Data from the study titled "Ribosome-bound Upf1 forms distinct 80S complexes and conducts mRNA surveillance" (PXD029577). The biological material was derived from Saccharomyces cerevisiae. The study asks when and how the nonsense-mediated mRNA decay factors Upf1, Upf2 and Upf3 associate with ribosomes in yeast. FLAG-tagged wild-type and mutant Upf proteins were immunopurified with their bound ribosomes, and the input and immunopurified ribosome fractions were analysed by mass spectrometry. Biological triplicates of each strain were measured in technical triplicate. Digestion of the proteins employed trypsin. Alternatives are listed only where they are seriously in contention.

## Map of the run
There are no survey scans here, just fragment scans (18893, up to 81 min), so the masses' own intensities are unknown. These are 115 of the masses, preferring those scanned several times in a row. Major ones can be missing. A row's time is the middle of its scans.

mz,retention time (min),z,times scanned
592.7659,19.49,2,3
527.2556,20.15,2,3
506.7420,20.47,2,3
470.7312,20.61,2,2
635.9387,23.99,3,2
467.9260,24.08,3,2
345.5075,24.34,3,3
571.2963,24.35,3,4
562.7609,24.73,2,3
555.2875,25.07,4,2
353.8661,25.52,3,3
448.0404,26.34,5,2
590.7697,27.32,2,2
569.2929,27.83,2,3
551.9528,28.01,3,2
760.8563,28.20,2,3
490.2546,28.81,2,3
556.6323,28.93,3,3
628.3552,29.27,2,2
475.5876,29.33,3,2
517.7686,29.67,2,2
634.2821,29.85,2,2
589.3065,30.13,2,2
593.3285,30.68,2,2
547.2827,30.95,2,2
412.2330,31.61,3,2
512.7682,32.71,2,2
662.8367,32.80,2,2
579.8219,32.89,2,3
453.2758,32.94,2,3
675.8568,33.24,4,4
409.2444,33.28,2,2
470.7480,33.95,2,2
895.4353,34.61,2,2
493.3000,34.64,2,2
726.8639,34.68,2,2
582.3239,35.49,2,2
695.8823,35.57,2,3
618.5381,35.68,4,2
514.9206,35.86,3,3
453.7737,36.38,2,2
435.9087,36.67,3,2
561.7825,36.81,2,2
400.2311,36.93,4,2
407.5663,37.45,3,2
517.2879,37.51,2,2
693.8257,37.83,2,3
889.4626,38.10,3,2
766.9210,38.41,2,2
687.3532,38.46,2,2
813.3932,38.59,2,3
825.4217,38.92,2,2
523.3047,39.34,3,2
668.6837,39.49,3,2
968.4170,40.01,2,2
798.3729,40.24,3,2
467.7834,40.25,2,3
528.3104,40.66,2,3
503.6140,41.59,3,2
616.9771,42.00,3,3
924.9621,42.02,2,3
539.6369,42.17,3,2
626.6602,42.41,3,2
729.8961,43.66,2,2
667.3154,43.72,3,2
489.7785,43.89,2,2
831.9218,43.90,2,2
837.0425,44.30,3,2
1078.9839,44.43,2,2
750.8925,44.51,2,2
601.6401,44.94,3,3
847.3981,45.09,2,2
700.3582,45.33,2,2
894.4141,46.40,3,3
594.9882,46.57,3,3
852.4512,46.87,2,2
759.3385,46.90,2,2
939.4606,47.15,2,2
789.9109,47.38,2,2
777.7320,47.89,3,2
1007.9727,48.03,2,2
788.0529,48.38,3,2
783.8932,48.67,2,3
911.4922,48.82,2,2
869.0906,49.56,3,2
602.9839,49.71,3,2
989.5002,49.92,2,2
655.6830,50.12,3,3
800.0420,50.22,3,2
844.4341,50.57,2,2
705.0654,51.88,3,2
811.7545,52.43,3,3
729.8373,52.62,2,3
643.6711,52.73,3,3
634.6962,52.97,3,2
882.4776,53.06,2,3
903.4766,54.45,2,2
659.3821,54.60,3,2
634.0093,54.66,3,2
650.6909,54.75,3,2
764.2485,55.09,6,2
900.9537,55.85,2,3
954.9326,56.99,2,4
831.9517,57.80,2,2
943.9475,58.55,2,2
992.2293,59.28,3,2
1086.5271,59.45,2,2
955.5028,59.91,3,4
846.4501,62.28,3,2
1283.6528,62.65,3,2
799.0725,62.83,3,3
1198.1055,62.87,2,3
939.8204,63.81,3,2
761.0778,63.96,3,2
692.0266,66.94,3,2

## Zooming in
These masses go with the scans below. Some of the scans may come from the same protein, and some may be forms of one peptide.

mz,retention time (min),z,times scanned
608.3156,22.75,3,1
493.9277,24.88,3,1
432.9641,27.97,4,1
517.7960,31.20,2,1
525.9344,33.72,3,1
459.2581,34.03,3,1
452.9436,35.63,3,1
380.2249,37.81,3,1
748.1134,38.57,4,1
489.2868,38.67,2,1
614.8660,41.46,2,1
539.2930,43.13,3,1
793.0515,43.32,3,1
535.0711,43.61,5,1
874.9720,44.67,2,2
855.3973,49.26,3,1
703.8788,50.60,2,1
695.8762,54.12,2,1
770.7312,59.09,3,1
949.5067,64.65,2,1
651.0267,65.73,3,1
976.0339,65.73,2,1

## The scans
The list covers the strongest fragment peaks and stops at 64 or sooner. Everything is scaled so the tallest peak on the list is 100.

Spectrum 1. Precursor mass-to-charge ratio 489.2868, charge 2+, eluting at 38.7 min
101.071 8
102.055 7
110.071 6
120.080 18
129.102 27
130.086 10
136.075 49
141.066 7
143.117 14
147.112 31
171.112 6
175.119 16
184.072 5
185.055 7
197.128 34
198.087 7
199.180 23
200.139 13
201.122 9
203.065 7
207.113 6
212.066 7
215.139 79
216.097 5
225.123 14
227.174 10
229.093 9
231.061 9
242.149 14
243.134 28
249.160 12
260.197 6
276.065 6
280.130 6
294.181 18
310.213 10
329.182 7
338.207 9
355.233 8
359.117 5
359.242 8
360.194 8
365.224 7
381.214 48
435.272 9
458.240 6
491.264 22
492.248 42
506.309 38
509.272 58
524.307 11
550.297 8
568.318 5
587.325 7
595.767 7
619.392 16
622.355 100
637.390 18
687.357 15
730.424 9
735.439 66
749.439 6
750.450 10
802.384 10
Peptide call: ELIIQSFK
Probability: 0.99
Also possible: -
Ions assigned: 101.071 = imm(Q), 102.055 = a1, 120.080 = imm(F), 129.102 = y1-H2O, 130.086 = y1-NH3, 147.112 = y1, 198.087 = internal QS-H2O, 199.180 = internal LI-CO, 215.139 = a2, 216.097 = internal QS, 225.123 = b2-H2O, 227.174 = internal LI, 242.149 = internal IQ, 243.134 = b2, 294.181 = y2, 329.182 = internal IQS, 338.207 = b3-H2O, 355.233 = internal IIQ, 381.214 = y3, 491.264 = y4-H2O, 492.248 = y4-NH3, 509.272 = y4, 622.355 = y5, 735.439 = y6

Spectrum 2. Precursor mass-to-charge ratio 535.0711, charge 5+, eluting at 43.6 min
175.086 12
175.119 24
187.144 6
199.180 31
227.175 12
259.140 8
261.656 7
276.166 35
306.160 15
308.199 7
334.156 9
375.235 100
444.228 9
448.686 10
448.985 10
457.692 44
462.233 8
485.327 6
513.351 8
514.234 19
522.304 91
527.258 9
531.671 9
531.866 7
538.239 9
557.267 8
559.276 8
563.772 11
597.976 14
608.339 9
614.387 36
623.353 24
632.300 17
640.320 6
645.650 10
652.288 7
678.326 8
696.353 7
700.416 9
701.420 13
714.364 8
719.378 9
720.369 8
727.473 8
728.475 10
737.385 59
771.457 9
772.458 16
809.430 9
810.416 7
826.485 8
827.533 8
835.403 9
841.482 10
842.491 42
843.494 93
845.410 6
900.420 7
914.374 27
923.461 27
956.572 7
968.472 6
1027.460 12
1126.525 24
Peptide call: ERHDGGFDLVHIKDSLDNTFVTR
Probability: 0.99
Also possible: -
Ions assigned: 175.119 = y1, 259.140 = y2-NH3, 261.656 = y4²⁺, 276.166 = y2, 375.235 = y3, 448.686 = b8-H2O²⁺, 457.692 = b8²⁺, 462.233 = internal NTFV, 514.234 = b9²⁺, 522.304 = y4, 531.671 = prec-NH3⁵⁺, 538.239 = b4, 563.772 = b10²⁺, 623.353 = y5, 632.300 = b11²⁺, 645.650 = b17³⁺, 652.288 = b6, 696.353 = y12-NH3²⁺, 719.378 = y6-H2O, 720.369 = y6-NH3, 737.385 = y6, 835.403 = y7-NH3, 845.410 = b15-NH3²⁺, 914.374 = b8, 1027.460 = b9, 1126.525 = b10

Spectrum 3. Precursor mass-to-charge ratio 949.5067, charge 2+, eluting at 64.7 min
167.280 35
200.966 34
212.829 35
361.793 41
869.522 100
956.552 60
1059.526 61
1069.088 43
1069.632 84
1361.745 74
Peptide call: LFEFYELSPLGNLLSR
Probability: 0.90
Also possible: -
Ions assigned: 869.522 = y8, 956.552 = y9, 1069.632 = y10, 1361.745 = y12

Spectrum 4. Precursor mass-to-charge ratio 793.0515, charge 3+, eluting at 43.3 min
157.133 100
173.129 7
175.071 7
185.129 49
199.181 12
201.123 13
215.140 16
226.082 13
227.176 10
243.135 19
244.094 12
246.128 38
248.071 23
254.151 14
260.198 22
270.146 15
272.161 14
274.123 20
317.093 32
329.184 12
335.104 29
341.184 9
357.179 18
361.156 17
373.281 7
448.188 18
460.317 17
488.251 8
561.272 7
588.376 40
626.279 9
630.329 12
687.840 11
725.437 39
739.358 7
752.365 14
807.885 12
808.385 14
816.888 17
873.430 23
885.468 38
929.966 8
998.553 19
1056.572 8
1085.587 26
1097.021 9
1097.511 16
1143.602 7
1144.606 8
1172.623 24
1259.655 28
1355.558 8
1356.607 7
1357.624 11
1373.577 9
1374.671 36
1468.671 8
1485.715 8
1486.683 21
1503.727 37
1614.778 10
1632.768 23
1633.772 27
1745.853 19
Peptide call: ALSSC(cam)ILEEDSSSLC(cam)HGASLLK
Probability: 0.99
Also possible: -
Ions assigned: 157.133 = a2, 173.129 = internal LS-CO, 175.071 = internal SS, 185.129 = b2, 199.181 = internal IL-CO, 201.123 = internal LS, 215.140 = internal LE-CO, 227.176 = internal IL, 243.135 = internal LE, 246.128 = internal C(cam)I-CO, 248.071 = internal SC(cam), 254.151 = b3-H2O, 260.198 = y2, 272.161 = b3, 274.123 = internal C(cam)I, 317.093 = internal SSC(cam)-H2O, 329.184 = internal GASL, 335.104 = internal SSC(cam), 341.184 = b4-H2O, 361.156 = internal SC(cam)I, 373.281 = y3, 448.188 = internal LSSC(cam), 460.317 = y4, 588.376 = y6, 630.329 = y12²⁺, 687.840 = y13²⁺, 725.437 = y7, 752.365 = y14²⁺, 807.885 = y15-H2O²⁺, 808.385 = y15-H2O²⁺ M+1, 816.888 = y15²⁺, 873.430 = y16²⁺, 885.468 = y8, 929.966 = y17²⁺, 998.553 = y9, 1085.587 = y10, 1097.021 = y20²⁺, 1172.623 = y11, 1259.655 = y12, 1374.671 = y13, 1485.715 = y14-H2O, 1486.683 = y14-NH3, 1503.727 = y14, 1632.768 = y15, 1633.772 = y15 M+1, 1745.853 = y16

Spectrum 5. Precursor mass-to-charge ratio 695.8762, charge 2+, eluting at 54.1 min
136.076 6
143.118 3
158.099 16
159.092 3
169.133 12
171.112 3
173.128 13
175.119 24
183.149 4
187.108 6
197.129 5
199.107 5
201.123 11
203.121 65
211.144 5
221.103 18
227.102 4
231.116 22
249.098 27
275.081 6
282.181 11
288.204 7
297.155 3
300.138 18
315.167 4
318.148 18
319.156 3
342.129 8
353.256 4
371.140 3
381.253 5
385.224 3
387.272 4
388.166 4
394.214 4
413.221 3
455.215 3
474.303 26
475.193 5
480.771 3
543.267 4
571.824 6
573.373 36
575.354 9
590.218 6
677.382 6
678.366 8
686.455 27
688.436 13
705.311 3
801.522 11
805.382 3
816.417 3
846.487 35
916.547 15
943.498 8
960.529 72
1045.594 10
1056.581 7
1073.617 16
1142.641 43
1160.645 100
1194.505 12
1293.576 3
Peptide call: MVSLNC(cam)IVSVLR
Probability: 0.90
Also possible: -
Ions assigned: 173.128 = internal SL-CO, 175.119 = y1, 187.108 = internal VS, 201.123 = internal SL, 203.121 = a2, 231.116 = b2, 275.081 = internal NC(cam), 288.204 = y2, 297.155 = internal SLN-H2O, 300.138 = b3-H2O, 315.167 = internal SLN, 318.148 = b3, 387.272 = y3, 388.166 = internal LNC(cam), 413.221 = b4-H2O, 474.303 = y4, 480.771 = y8²⁺, 571.824 = y10-H2O²⁺, 573.373 = y5, 686.455 = y6, 705.311 = b6, 846.487 = y7, 943.498 = y8-NH3, 960.529 = y8, 1056.581 = y9-NH3, 1073.617 = y9, 1142.641 = y10-H2O, 1160.645 = y10

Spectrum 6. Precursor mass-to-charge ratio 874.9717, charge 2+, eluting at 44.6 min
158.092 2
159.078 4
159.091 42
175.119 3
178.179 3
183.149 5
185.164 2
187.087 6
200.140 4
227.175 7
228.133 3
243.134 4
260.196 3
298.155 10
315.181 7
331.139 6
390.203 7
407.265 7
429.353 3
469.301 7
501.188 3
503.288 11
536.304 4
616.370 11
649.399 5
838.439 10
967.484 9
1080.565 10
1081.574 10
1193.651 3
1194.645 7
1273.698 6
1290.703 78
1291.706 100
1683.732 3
Peptide call: SGWKPILESLQYTAR
Probability: 0.99
Also possible: -
Ions assigned: 158.092 = y1-NH3, 159.091 = imm(W), 175.119 = y1, 227.175 = internal IL, 243.134 = internal LE, 315.181 = internal WK, 331.139 = b3, 838.439 = y7, 967.484 = y8, 1080.565 = y9, 1081.574 = y9 M+1, 1193.651 = y10, 1290.703 = y11, 1291.706 = y11 M+1

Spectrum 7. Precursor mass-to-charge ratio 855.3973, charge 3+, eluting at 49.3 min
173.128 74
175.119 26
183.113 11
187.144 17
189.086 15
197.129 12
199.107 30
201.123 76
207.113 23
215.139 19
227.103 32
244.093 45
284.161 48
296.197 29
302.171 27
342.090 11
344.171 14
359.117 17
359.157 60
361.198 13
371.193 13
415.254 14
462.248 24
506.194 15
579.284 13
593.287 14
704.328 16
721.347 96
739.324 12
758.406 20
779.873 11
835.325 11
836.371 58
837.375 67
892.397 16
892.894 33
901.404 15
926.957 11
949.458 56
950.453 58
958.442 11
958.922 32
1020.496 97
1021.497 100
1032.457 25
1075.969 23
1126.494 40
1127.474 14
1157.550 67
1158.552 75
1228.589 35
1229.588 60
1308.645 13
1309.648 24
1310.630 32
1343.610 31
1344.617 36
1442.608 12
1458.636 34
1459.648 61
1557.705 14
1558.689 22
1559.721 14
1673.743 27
Peptide call: LSITSFDQDVDDAHAIDQMTWR
Probability: 0.99
Also possible: -
Ions assigned: 173.128 = a2, 175.119 = y1, 183.113 = b2-H2O, 201.123 = b2, 284.161 = internal SIT-H2O, 296.197 = b3-H2O, 302.171 = internal SIT, 344.171 = y2-NH3, 359.117 = internal DQD, 361.198 = y2, 415.254 = b4, 462.248 = y3, 579.284 = y9²⁺, 593.287 = y4, 704.328 = y5-NH3, 721.347 = y5, 836.371 = y6, 892.397 = y15-NH3²⁺, 892.894 = y15-NH3²⁺ M+1, 949.458 = y7, 950.453 = y7 M+1, 1020.496 = y8, 1021.497 = y8 M+1, 1157.550 = y9, 1158.552 = y9 M+1, 1228.589 = y10, 1343.610 = y11, 1344.617 = y11 M+1, 1458.636 = y12, 1557.705 = y13

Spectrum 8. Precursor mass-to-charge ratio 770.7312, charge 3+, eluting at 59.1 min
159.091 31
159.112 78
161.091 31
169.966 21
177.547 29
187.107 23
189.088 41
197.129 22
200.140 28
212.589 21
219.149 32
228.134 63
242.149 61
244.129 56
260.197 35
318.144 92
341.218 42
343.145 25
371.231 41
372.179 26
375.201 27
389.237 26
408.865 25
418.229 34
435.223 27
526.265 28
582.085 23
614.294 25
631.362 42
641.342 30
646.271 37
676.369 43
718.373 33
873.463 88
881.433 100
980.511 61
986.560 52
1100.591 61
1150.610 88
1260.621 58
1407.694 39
Peptide call: TSFVGALVQFC(cam)NLQNLEEIK
Probability: 0.99
Also possible: -
Ions assigned: 161.091 = a2, 189.088 = b2, 228.134 = internal VGA, 242.149 = internal GAL, 260.197 = y2, 318.144 = b3-H2O, 341.218 = internal LVQ, 371.231 = y3-H2O, 372.179 = internal LEE, 375.201 = internal VQF, 389.237 = y3, 435.223 = b4, 631.362 = y5, 676.369 = b7, 873.463 = y7, 986.560 = y8, 1100.591 = y9, 1260.621 = y10, 1407.694 = y11

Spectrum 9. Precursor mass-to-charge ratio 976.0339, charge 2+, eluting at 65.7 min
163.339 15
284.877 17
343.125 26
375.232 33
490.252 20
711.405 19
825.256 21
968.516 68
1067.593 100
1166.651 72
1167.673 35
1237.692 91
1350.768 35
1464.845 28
Peptide call: IATNSNLAVVFFAIDSLR
Probability: 0.90
Also possible: -
Ions assigned: 375.232 = y3, 968.516 = y8, 1067.593 = y9, 1166.651 = y10, 1237.692 = y11, 1350.768 = y12

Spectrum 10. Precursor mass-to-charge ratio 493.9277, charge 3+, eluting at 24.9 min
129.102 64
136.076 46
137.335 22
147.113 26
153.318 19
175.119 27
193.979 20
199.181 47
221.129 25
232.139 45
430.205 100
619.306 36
Peptide call: SSELSGNAIVDFIK
Probability: 0.60
Also possible: -
Ions assigned: 129.102 = y1-H2O, 147.113 = y1

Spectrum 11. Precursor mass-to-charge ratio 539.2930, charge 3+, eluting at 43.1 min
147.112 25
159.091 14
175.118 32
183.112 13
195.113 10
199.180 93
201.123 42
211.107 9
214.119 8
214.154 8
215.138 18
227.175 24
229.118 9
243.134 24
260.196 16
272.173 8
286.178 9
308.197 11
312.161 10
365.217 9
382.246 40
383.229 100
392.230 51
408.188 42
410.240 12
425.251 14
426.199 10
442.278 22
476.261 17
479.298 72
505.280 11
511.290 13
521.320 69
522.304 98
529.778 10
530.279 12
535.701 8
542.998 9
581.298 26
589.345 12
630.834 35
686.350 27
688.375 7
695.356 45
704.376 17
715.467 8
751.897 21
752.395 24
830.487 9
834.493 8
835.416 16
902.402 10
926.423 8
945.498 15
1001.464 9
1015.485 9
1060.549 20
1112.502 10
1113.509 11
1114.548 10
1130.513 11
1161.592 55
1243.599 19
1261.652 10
Peptide call: LLEVTDDDRLWLK
Probability: 0.99
Also possible: -
Ions assigned: 147.112 = y1, 159.091 = imm(W), 199.180 = a2, 227.175 = b2, 260.196 = y2, 581.298 = y9²⁺, 630.834 = y10²⁺, 686.350 = y11-H2O²⁺, 695.356 = y11²⁺, 715.467 = y5, 751.897 = y12²⁺, 752.395 = y12²⁺ M+1, 830.487 = y6, 1060.549 = y8, 1161.592 = y9

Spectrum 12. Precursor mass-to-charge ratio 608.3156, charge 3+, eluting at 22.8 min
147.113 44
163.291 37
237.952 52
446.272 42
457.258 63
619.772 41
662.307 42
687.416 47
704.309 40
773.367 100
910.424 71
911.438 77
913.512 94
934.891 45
Peptide call: QNRPYNHPELQGITR
Probability: 0.90
Also possible: -
Ions assigned: 446.272 = y4, 457.258 = y8²⁺, 687.416 = y6, 773.367 = b6, 910.424 = b7, 913.512 = y8

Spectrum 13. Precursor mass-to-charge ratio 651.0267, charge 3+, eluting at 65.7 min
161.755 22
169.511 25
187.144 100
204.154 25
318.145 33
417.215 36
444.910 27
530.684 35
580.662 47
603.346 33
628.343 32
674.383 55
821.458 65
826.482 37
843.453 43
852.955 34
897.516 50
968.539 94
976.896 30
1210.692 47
Peptide call: IATNSNLAVVFFAIDSLR
Probability: 0.60
Also possible: -
Ions assigned: 603.346 = y5, 674.383 = y6, 821.458 = y7, 968.539 = y8

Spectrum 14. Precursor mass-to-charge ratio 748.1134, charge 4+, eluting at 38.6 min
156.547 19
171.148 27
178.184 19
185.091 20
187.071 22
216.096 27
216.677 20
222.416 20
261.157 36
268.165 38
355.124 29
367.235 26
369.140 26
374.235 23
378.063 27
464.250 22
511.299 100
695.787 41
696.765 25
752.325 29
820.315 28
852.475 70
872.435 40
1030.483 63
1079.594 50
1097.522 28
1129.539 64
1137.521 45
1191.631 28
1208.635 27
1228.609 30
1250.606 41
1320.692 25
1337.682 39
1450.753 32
Peptide call: QEQAHNETADNTSLLEENLNNIHINK
Probability: 0.90
Also possible: -
Ions assigned: 261.157 = y2, 369.140 = b3-NH3, 374.235 = y3, 511.299 = y4, 820.315 = b7-NH3, 852.475 = y7, 1079.594 = y9, 1191.631 = y10-NH3, 1208.635 = y10, 1337.682 = y11, 1450.753 = y12

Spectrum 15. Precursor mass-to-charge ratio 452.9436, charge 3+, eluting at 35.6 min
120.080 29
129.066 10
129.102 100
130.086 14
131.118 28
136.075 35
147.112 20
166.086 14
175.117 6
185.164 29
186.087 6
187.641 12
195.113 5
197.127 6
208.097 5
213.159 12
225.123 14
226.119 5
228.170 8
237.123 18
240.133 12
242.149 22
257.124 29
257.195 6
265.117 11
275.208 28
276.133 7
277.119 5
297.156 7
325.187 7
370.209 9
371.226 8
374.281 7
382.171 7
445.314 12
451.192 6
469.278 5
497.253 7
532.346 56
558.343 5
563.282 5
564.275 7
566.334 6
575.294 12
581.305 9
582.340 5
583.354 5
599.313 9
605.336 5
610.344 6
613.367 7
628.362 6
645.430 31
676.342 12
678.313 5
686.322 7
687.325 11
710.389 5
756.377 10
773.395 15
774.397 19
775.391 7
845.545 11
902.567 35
Peptide call: LQGGVGSLISGIKK
Probability: 0.99
Also possible: -
Ions assigned: 129.102 = y1-H2O, 130.086 = y1-NH3, 147.112 = y1, 225.123 = b2-NH3, 242.149 = b2, 257.195 = y2-H2O, 275.208 = y2, 371.226 = internal GSLI, 445.314 = y4, 532.346 = y5, 558.343 = y12²⁺, 581.305 = b7-H2O, 599.313 = b7, 613.367 = y13-H2O²⁺, 645.430 = y6, 845.545 = y8, 902.567 = y9

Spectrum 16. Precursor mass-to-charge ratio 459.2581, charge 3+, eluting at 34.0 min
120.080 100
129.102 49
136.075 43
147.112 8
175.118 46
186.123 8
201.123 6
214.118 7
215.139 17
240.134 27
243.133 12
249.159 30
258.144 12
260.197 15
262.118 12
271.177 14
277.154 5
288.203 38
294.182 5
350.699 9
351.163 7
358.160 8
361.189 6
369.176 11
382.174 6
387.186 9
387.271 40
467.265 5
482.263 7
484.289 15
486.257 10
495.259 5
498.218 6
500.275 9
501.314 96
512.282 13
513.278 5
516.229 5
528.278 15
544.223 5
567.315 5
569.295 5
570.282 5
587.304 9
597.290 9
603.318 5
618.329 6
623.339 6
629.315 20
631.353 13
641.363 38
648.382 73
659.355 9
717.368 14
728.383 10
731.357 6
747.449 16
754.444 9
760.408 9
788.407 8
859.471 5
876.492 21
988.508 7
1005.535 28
Peptide call: IEKEEVFNVIR
Probability: 0.99
Also possible: -
Ions assigned: 120.080 = imm(F), 175.118 = y1, 186.123 = internal NV-CO, 214.118 = internal NV, 215.139 = a2, 240.134 = internal EK-H2O, 243.133 = b2, 258.144 = internal EK, 262.118 = internal FN, 271.177 = y2-NH3, 288.203 = y2, 358.160 = internal EEV, 361.189 = internal VFN, 369.176 = internal EKE-H2O, 387.186 = internal EKE, 387.271 = y3, 482.263 = b4-H2O, 484.289 = y4-NH3, 486.257 = internal KEEV, 500.275 = b4, 501.314 = y4, 516.229 = internal EKEE, 567.315 = y9²⁺, 629.315 = b5, 631.353 = y5-NH3, 648.382 = y5, 728.383 = b6, 747.449 = y6, 859.471 = y7-NH3, 876.492 = y7, 988.508 = y8-NH3, 1005.535 = y8

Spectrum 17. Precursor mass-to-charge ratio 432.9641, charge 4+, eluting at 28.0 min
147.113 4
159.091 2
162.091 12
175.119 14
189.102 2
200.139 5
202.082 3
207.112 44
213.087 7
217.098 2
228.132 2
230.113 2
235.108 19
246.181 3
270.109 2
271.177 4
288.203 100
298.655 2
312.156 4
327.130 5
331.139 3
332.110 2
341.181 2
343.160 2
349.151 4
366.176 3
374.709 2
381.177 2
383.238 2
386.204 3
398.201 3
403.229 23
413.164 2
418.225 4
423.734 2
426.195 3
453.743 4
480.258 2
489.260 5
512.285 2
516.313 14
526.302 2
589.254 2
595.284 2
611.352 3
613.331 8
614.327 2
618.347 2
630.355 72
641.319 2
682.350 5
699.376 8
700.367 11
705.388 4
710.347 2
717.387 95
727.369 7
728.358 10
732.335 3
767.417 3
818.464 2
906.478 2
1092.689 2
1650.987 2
Peptide call: GGPDVYYAASHVEHVK
Probability: 0.90
Also possible: -
Ions assigned: 147.113 = y1, 246.181 = y2, 327.130 = b4, 374.709 = y6²⁺, 383.238 = y3, 398.201 = a5, 418.225 = y7²⁺, 426.195 = b5, 453.743 = y8²⁺, 480.258 = y9-H2O²⁺, 489.260 = y9²⁺, 512.285 = y4, 611.352 = y5, 906.478 = y8

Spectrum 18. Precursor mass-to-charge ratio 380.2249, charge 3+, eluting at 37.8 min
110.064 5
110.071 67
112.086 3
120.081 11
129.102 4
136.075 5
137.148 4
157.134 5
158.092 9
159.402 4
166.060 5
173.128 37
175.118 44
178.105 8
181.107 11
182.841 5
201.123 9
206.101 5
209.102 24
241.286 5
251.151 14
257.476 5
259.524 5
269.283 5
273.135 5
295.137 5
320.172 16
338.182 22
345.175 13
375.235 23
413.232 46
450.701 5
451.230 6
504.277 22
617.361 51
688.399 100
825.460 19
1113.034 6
Peptide call: LSLHALESLR
Probability: 0.99
Also possible: -
Ions assigned: 110.071 = imm(H), 112.086 = imm(R-NH3), 158.092 = y1-NH3, 173.128 = a2, 175.118 = y1, 181.107 = internal HA-CO, 201.123 = b2, 209.102 = internal HA, 251.151 = internal LH, 320.172 = internal SLH-H2O, 338.182 = internal SLH, 375.235 = y3, 413.232 = y7²⁺, 451.230 = internal HALE, 504.277 = y4, 617.361 = y5, 688.399 = y6, 825.460 = y7

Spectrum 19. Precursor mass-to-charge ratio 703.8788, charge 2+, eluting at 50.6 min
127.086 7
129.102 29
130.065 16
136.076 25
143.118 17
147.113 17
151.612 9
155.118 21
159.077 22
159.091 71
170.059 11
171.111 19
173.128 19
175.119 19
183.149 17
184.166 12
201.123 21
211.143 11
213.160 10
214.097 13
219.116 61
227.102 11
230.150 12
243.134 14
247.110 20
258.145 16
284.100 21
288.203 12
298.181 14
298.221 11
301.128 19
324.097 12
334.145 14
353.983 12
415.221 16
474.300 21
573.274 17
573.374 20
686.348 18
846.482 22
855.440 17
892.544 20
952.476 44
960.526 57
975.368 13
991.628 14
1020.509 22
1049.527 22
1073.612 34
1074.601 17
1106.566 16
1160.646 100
Compared with scan 5, the neutral mass is about 16.01 Da heavier. Recurring here: that scan's y1, y2, y4, y5, y7, y8, y9 and y10. Shifted by that mass: scan 5's b3 to 334.145.
Peptide call: M(ox)VSLNC(cam)IVSVLR
Probability: 0.99
Also possible: -
Ions assigned: 175.119 = y1, 219.116 = a2, 247.110 = b2, 288.203 = y2, 334.145 = b3, 474.300 = y4, 573.374 = y5, 846.482 = y7, 960.526 = y8, 1073.612 = y9, 1160.646 = y10

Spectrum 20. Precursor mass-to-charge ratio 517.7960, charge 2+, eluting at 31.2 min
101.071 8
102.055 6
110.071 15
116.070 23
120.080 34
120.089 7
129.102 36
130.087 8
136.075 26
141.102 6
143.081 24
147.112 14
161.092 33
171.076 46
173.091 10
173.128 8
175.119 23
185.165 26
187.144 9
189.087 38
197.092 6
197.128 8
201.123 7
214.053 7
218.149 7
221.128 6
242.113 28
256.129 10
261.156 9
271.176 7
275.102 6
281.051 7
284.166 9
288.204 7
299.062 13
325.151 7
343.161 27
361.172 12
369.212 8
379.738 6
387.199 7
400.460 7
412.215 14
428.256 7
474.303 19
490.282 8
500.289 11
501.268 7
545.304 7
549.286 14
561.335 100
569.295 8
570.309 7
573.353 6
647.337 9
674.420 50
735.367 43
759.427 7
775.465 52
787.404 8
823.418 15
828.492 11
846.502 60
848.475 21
Peptide call: STATISSVLR
Probability: 0.99
Also possible: -
Ions assigned: 161.092 = a2, 171.076 = b2-H2O, 173.091 = internal TA, 173.128 = internal IS-CO, 175.119 = y1, 189.087 = b2, 201.123 = internal IS, 242.113 = b3-H2O, 271.176 = y2-NH3, 288.204 = y2, 343.161 = b4-H2O, 361.172 = b4, 474.303 = y4, 561.335 = y5, 674.420 = y6, 775.465 = y7, 828.492 = y8-H2O, 846.502 = y8

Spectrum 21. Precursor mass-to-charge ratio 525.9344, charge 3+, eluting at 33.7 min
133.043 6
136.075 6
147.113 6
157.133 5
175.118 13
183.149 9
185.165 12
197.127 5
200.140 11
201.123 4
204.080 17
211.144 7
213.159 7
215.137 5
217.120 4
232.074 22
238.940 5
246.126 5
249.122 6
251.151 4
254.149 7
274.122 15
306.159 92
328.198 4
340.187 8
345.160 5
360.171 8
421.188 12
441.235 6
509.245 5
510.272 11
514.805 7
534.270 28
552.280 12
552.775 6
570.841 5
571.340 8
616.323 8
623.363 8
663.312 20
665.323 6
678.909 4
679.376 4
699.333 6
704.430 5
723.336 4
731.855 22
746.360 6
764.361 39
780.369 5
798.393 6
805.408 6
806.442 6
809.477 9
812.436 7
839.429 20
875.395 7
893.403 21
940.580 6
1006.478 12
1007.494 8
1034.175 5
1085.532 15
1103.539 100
Peptide call: IC(cam)AKPLETELDMR
Probability: 0.99
Also possible: -
Ions assigned: 133.043 = imm(C(cam)), 175.118 = y1, 183.149 = internal PL-CO, 200.140 = internal AK, 204.080 = internal C(cam)A-CO, 211.144 = internal PL, 232.074 = internal C(cam)A, 246.126 = a2, 274.122 = b2, 306.159 = y2, 340.187 = internal PLE, 345.160 = b3, 360.171 = internal C(cam)AK, 421.188 = y3, 441.235 = internal PLET, 534.270 = y4, 616.323 = y10²⁺, 663.312 = y5, 723.336 = y12-NH3²⁺, 731.855 = y12²⁺, 764.361 = y6, 812.436 = b7, 875.395 = y7-H2O, 893.403 = y7, 1006.478 = y8, 1085.532 = y9-H2O, 1103.539 = y9

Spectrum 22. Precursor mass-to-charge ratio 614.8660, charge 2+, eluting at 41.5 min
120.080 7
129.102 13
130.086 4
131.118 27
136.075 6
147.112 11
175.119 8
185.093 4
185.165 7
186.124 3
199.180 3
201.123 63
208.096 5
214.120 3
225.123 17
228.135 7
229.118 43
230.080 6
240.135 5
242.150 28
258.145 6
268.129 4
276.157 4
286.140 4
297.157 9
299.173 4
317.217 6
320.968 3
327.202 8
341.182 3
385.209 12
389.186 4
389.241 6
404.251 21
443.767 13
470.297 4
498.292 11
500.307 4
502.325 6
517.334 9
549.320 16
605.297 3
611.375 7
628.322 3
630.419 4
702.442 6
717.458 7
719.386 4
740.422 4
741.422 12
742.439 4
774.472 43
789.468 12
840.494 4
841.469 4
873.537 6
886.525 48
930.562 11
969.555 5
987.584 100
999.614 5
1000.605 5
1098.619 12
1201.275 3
Against scan 15, this peptide measures about 128.09 Da lighter. Shared peaks include scan 15's b2 and y1. Moved by the same mass: scan 15's y4 to 317.217 (y3 here), y5 to 404.251 (y4 here), y6 to 517.334 (y5 here), y8 to 717.458 (y7 here), y9 to 774.472 (y8 here).
Peptide call: LQGGVGSLISGIK
Probability: 0.99
Also possible: -
Ions assigned: 129.102 = y1-H2O, 130.086 = y1-NH3, 147.112 = y1, 201.123 = internal SL, 214.120 = internal GGV, 225.123 = b2-NH3, 240.135 = internal GSL-H2O, 242.150 = b2, 258.145 = internal GSL, 299.173 = b3, 317.217 = y3, 404.251 = y4, 500.307 = y5-NH3, 517.334 = y5, 549.320 = y12-H2O²⁺, 630.419 = y6, 717.458 = y7, 774.472 = y8, 873.537 = y9, 930.562 = y10, 987.584 = y11, 1098.619 = y12-NH3
Probable second peptide in the scan: DILPSTVIIEK, 2+, precursor 614.36. Ions: 229.118 = b2, 276.157 = y2, 389.241 = y3, 502.325 = y4, 702.442 = y6, 789.468 = y7, 886.525 = y8, 999.614 = y9

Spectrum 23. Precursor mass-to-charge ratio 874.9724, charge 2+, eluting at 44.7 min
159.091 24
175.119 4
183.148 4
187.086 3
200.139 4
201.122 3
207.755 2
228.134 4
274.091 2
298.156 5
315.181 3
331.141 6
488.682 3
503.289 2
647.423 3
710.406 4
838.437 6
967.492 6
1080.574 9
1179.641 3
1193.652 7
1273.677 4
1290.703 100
Same precursor as scan 6 and at about the same time. Shared peaks include scan 6's b3, y1, y7, y8, y9, y10 and y11.
Peptide call: SGWKPILESLQYTAR
Probability: 0.99
Also possible: -
Ions assigned: 159.091 = imm(W), 175.119 = y1, 201.122 = internal SL, 315.181 = internal WK, 331.141 = b3, 838.437 = y7, 967.492 = y8, 1080.574 = y9, 1193.652 = y10, 1273.677 = y11-NH3, 1290.703 = y11

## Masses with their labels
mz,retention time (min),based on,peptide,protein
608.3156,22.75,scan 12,QNRPYNHPELQGITR,RPC17
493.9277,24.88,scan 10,SSELSGNAIVDFIK (uncertain),"SEC7, if the peptide is right"
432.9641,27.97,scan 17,GGPDVYYAASHVEHVK,SEC7
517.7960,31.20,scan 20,STATISSVLR,SLY1
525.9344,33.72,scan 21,IC(cam)AKPLETELDMR,SEC7
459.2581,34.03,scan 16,IEKEEVFNVIR,NST1
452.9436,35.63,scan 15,LQGGVGSLISGIKK,SLY1
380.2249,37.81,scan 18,LSLHALESLR,SEC7
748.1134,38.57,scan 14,QEQAHNETADNTSLLEENLNNIHINK,NST1
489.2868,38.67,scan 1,ELIIQSFK,NST1
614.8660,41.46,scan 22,LQGGVGSLISGIK,SLY1
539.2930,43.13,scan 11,LLEVTDDDRLWLK,POP8
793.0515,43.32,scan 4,ALSSC(cam)ILEEDSSSLC(cam)HGASLLK,SEC7
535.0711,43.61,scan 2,ERHDGGFDLVHIKDSLDNTFVTR,RPS4B
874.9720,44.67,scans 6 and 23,SGWKPILESLQYTAR,SEC7
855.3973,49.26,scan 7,LSITSFDQDVDDAHAIDQMTWR,POP8
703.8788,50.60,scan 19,M(ox)VSLNC(cam)IVSVLR,SEC7
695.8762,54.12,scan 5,MVSLNC(cam)IVSVLR,SEC7
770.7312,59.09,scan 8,TSFVGALVQFC(cam)NLQNLEEIK,SEC7
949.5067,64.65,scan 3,LFEFYELSPLGNLLSR,SPO14
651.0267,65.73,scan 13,IATNSNLAVVFFAIDSLR (uncertain),"SEC7, if the peptide is right"
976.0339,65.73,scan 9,IATNSNLAVVFFAIDSLR,SEC7

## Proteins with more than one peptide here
- Scans 1, 14 and 16: 3 peptides of Stress response protein NST1 (NST1, P53935). These scans cover residues 117-127, 228-253 and 417-424 of its 1240 residues.
- Scans 4, 5, 6, 8, 9, 17, 18, 19, 21 and 23: 8 peptides of ADP-ribosylation factor guanine nucleotide-exchange factor SEC7 (SEC7, P11075). These scans cover residues 369-390, 510-522, 734-745, 1071-1086, 1137-1156, 1347-1364, 1422-1436 and 1488-1497 of its 2009 residues. Scans 10 and 13 may belong here too.
- Scans 7 and 11: 2 peptides of Ribonucleases P/MRP protein subunit POP8 (POP8, P38208). These scans cover residues 14-35 and 108-120 of its 133 residues.
- Scans 15, 20 and 22: 3 peptides of Protein SLY1 (SLY1, P22213). These scans cover residues 62-71 and 535-548 of its 666 residues.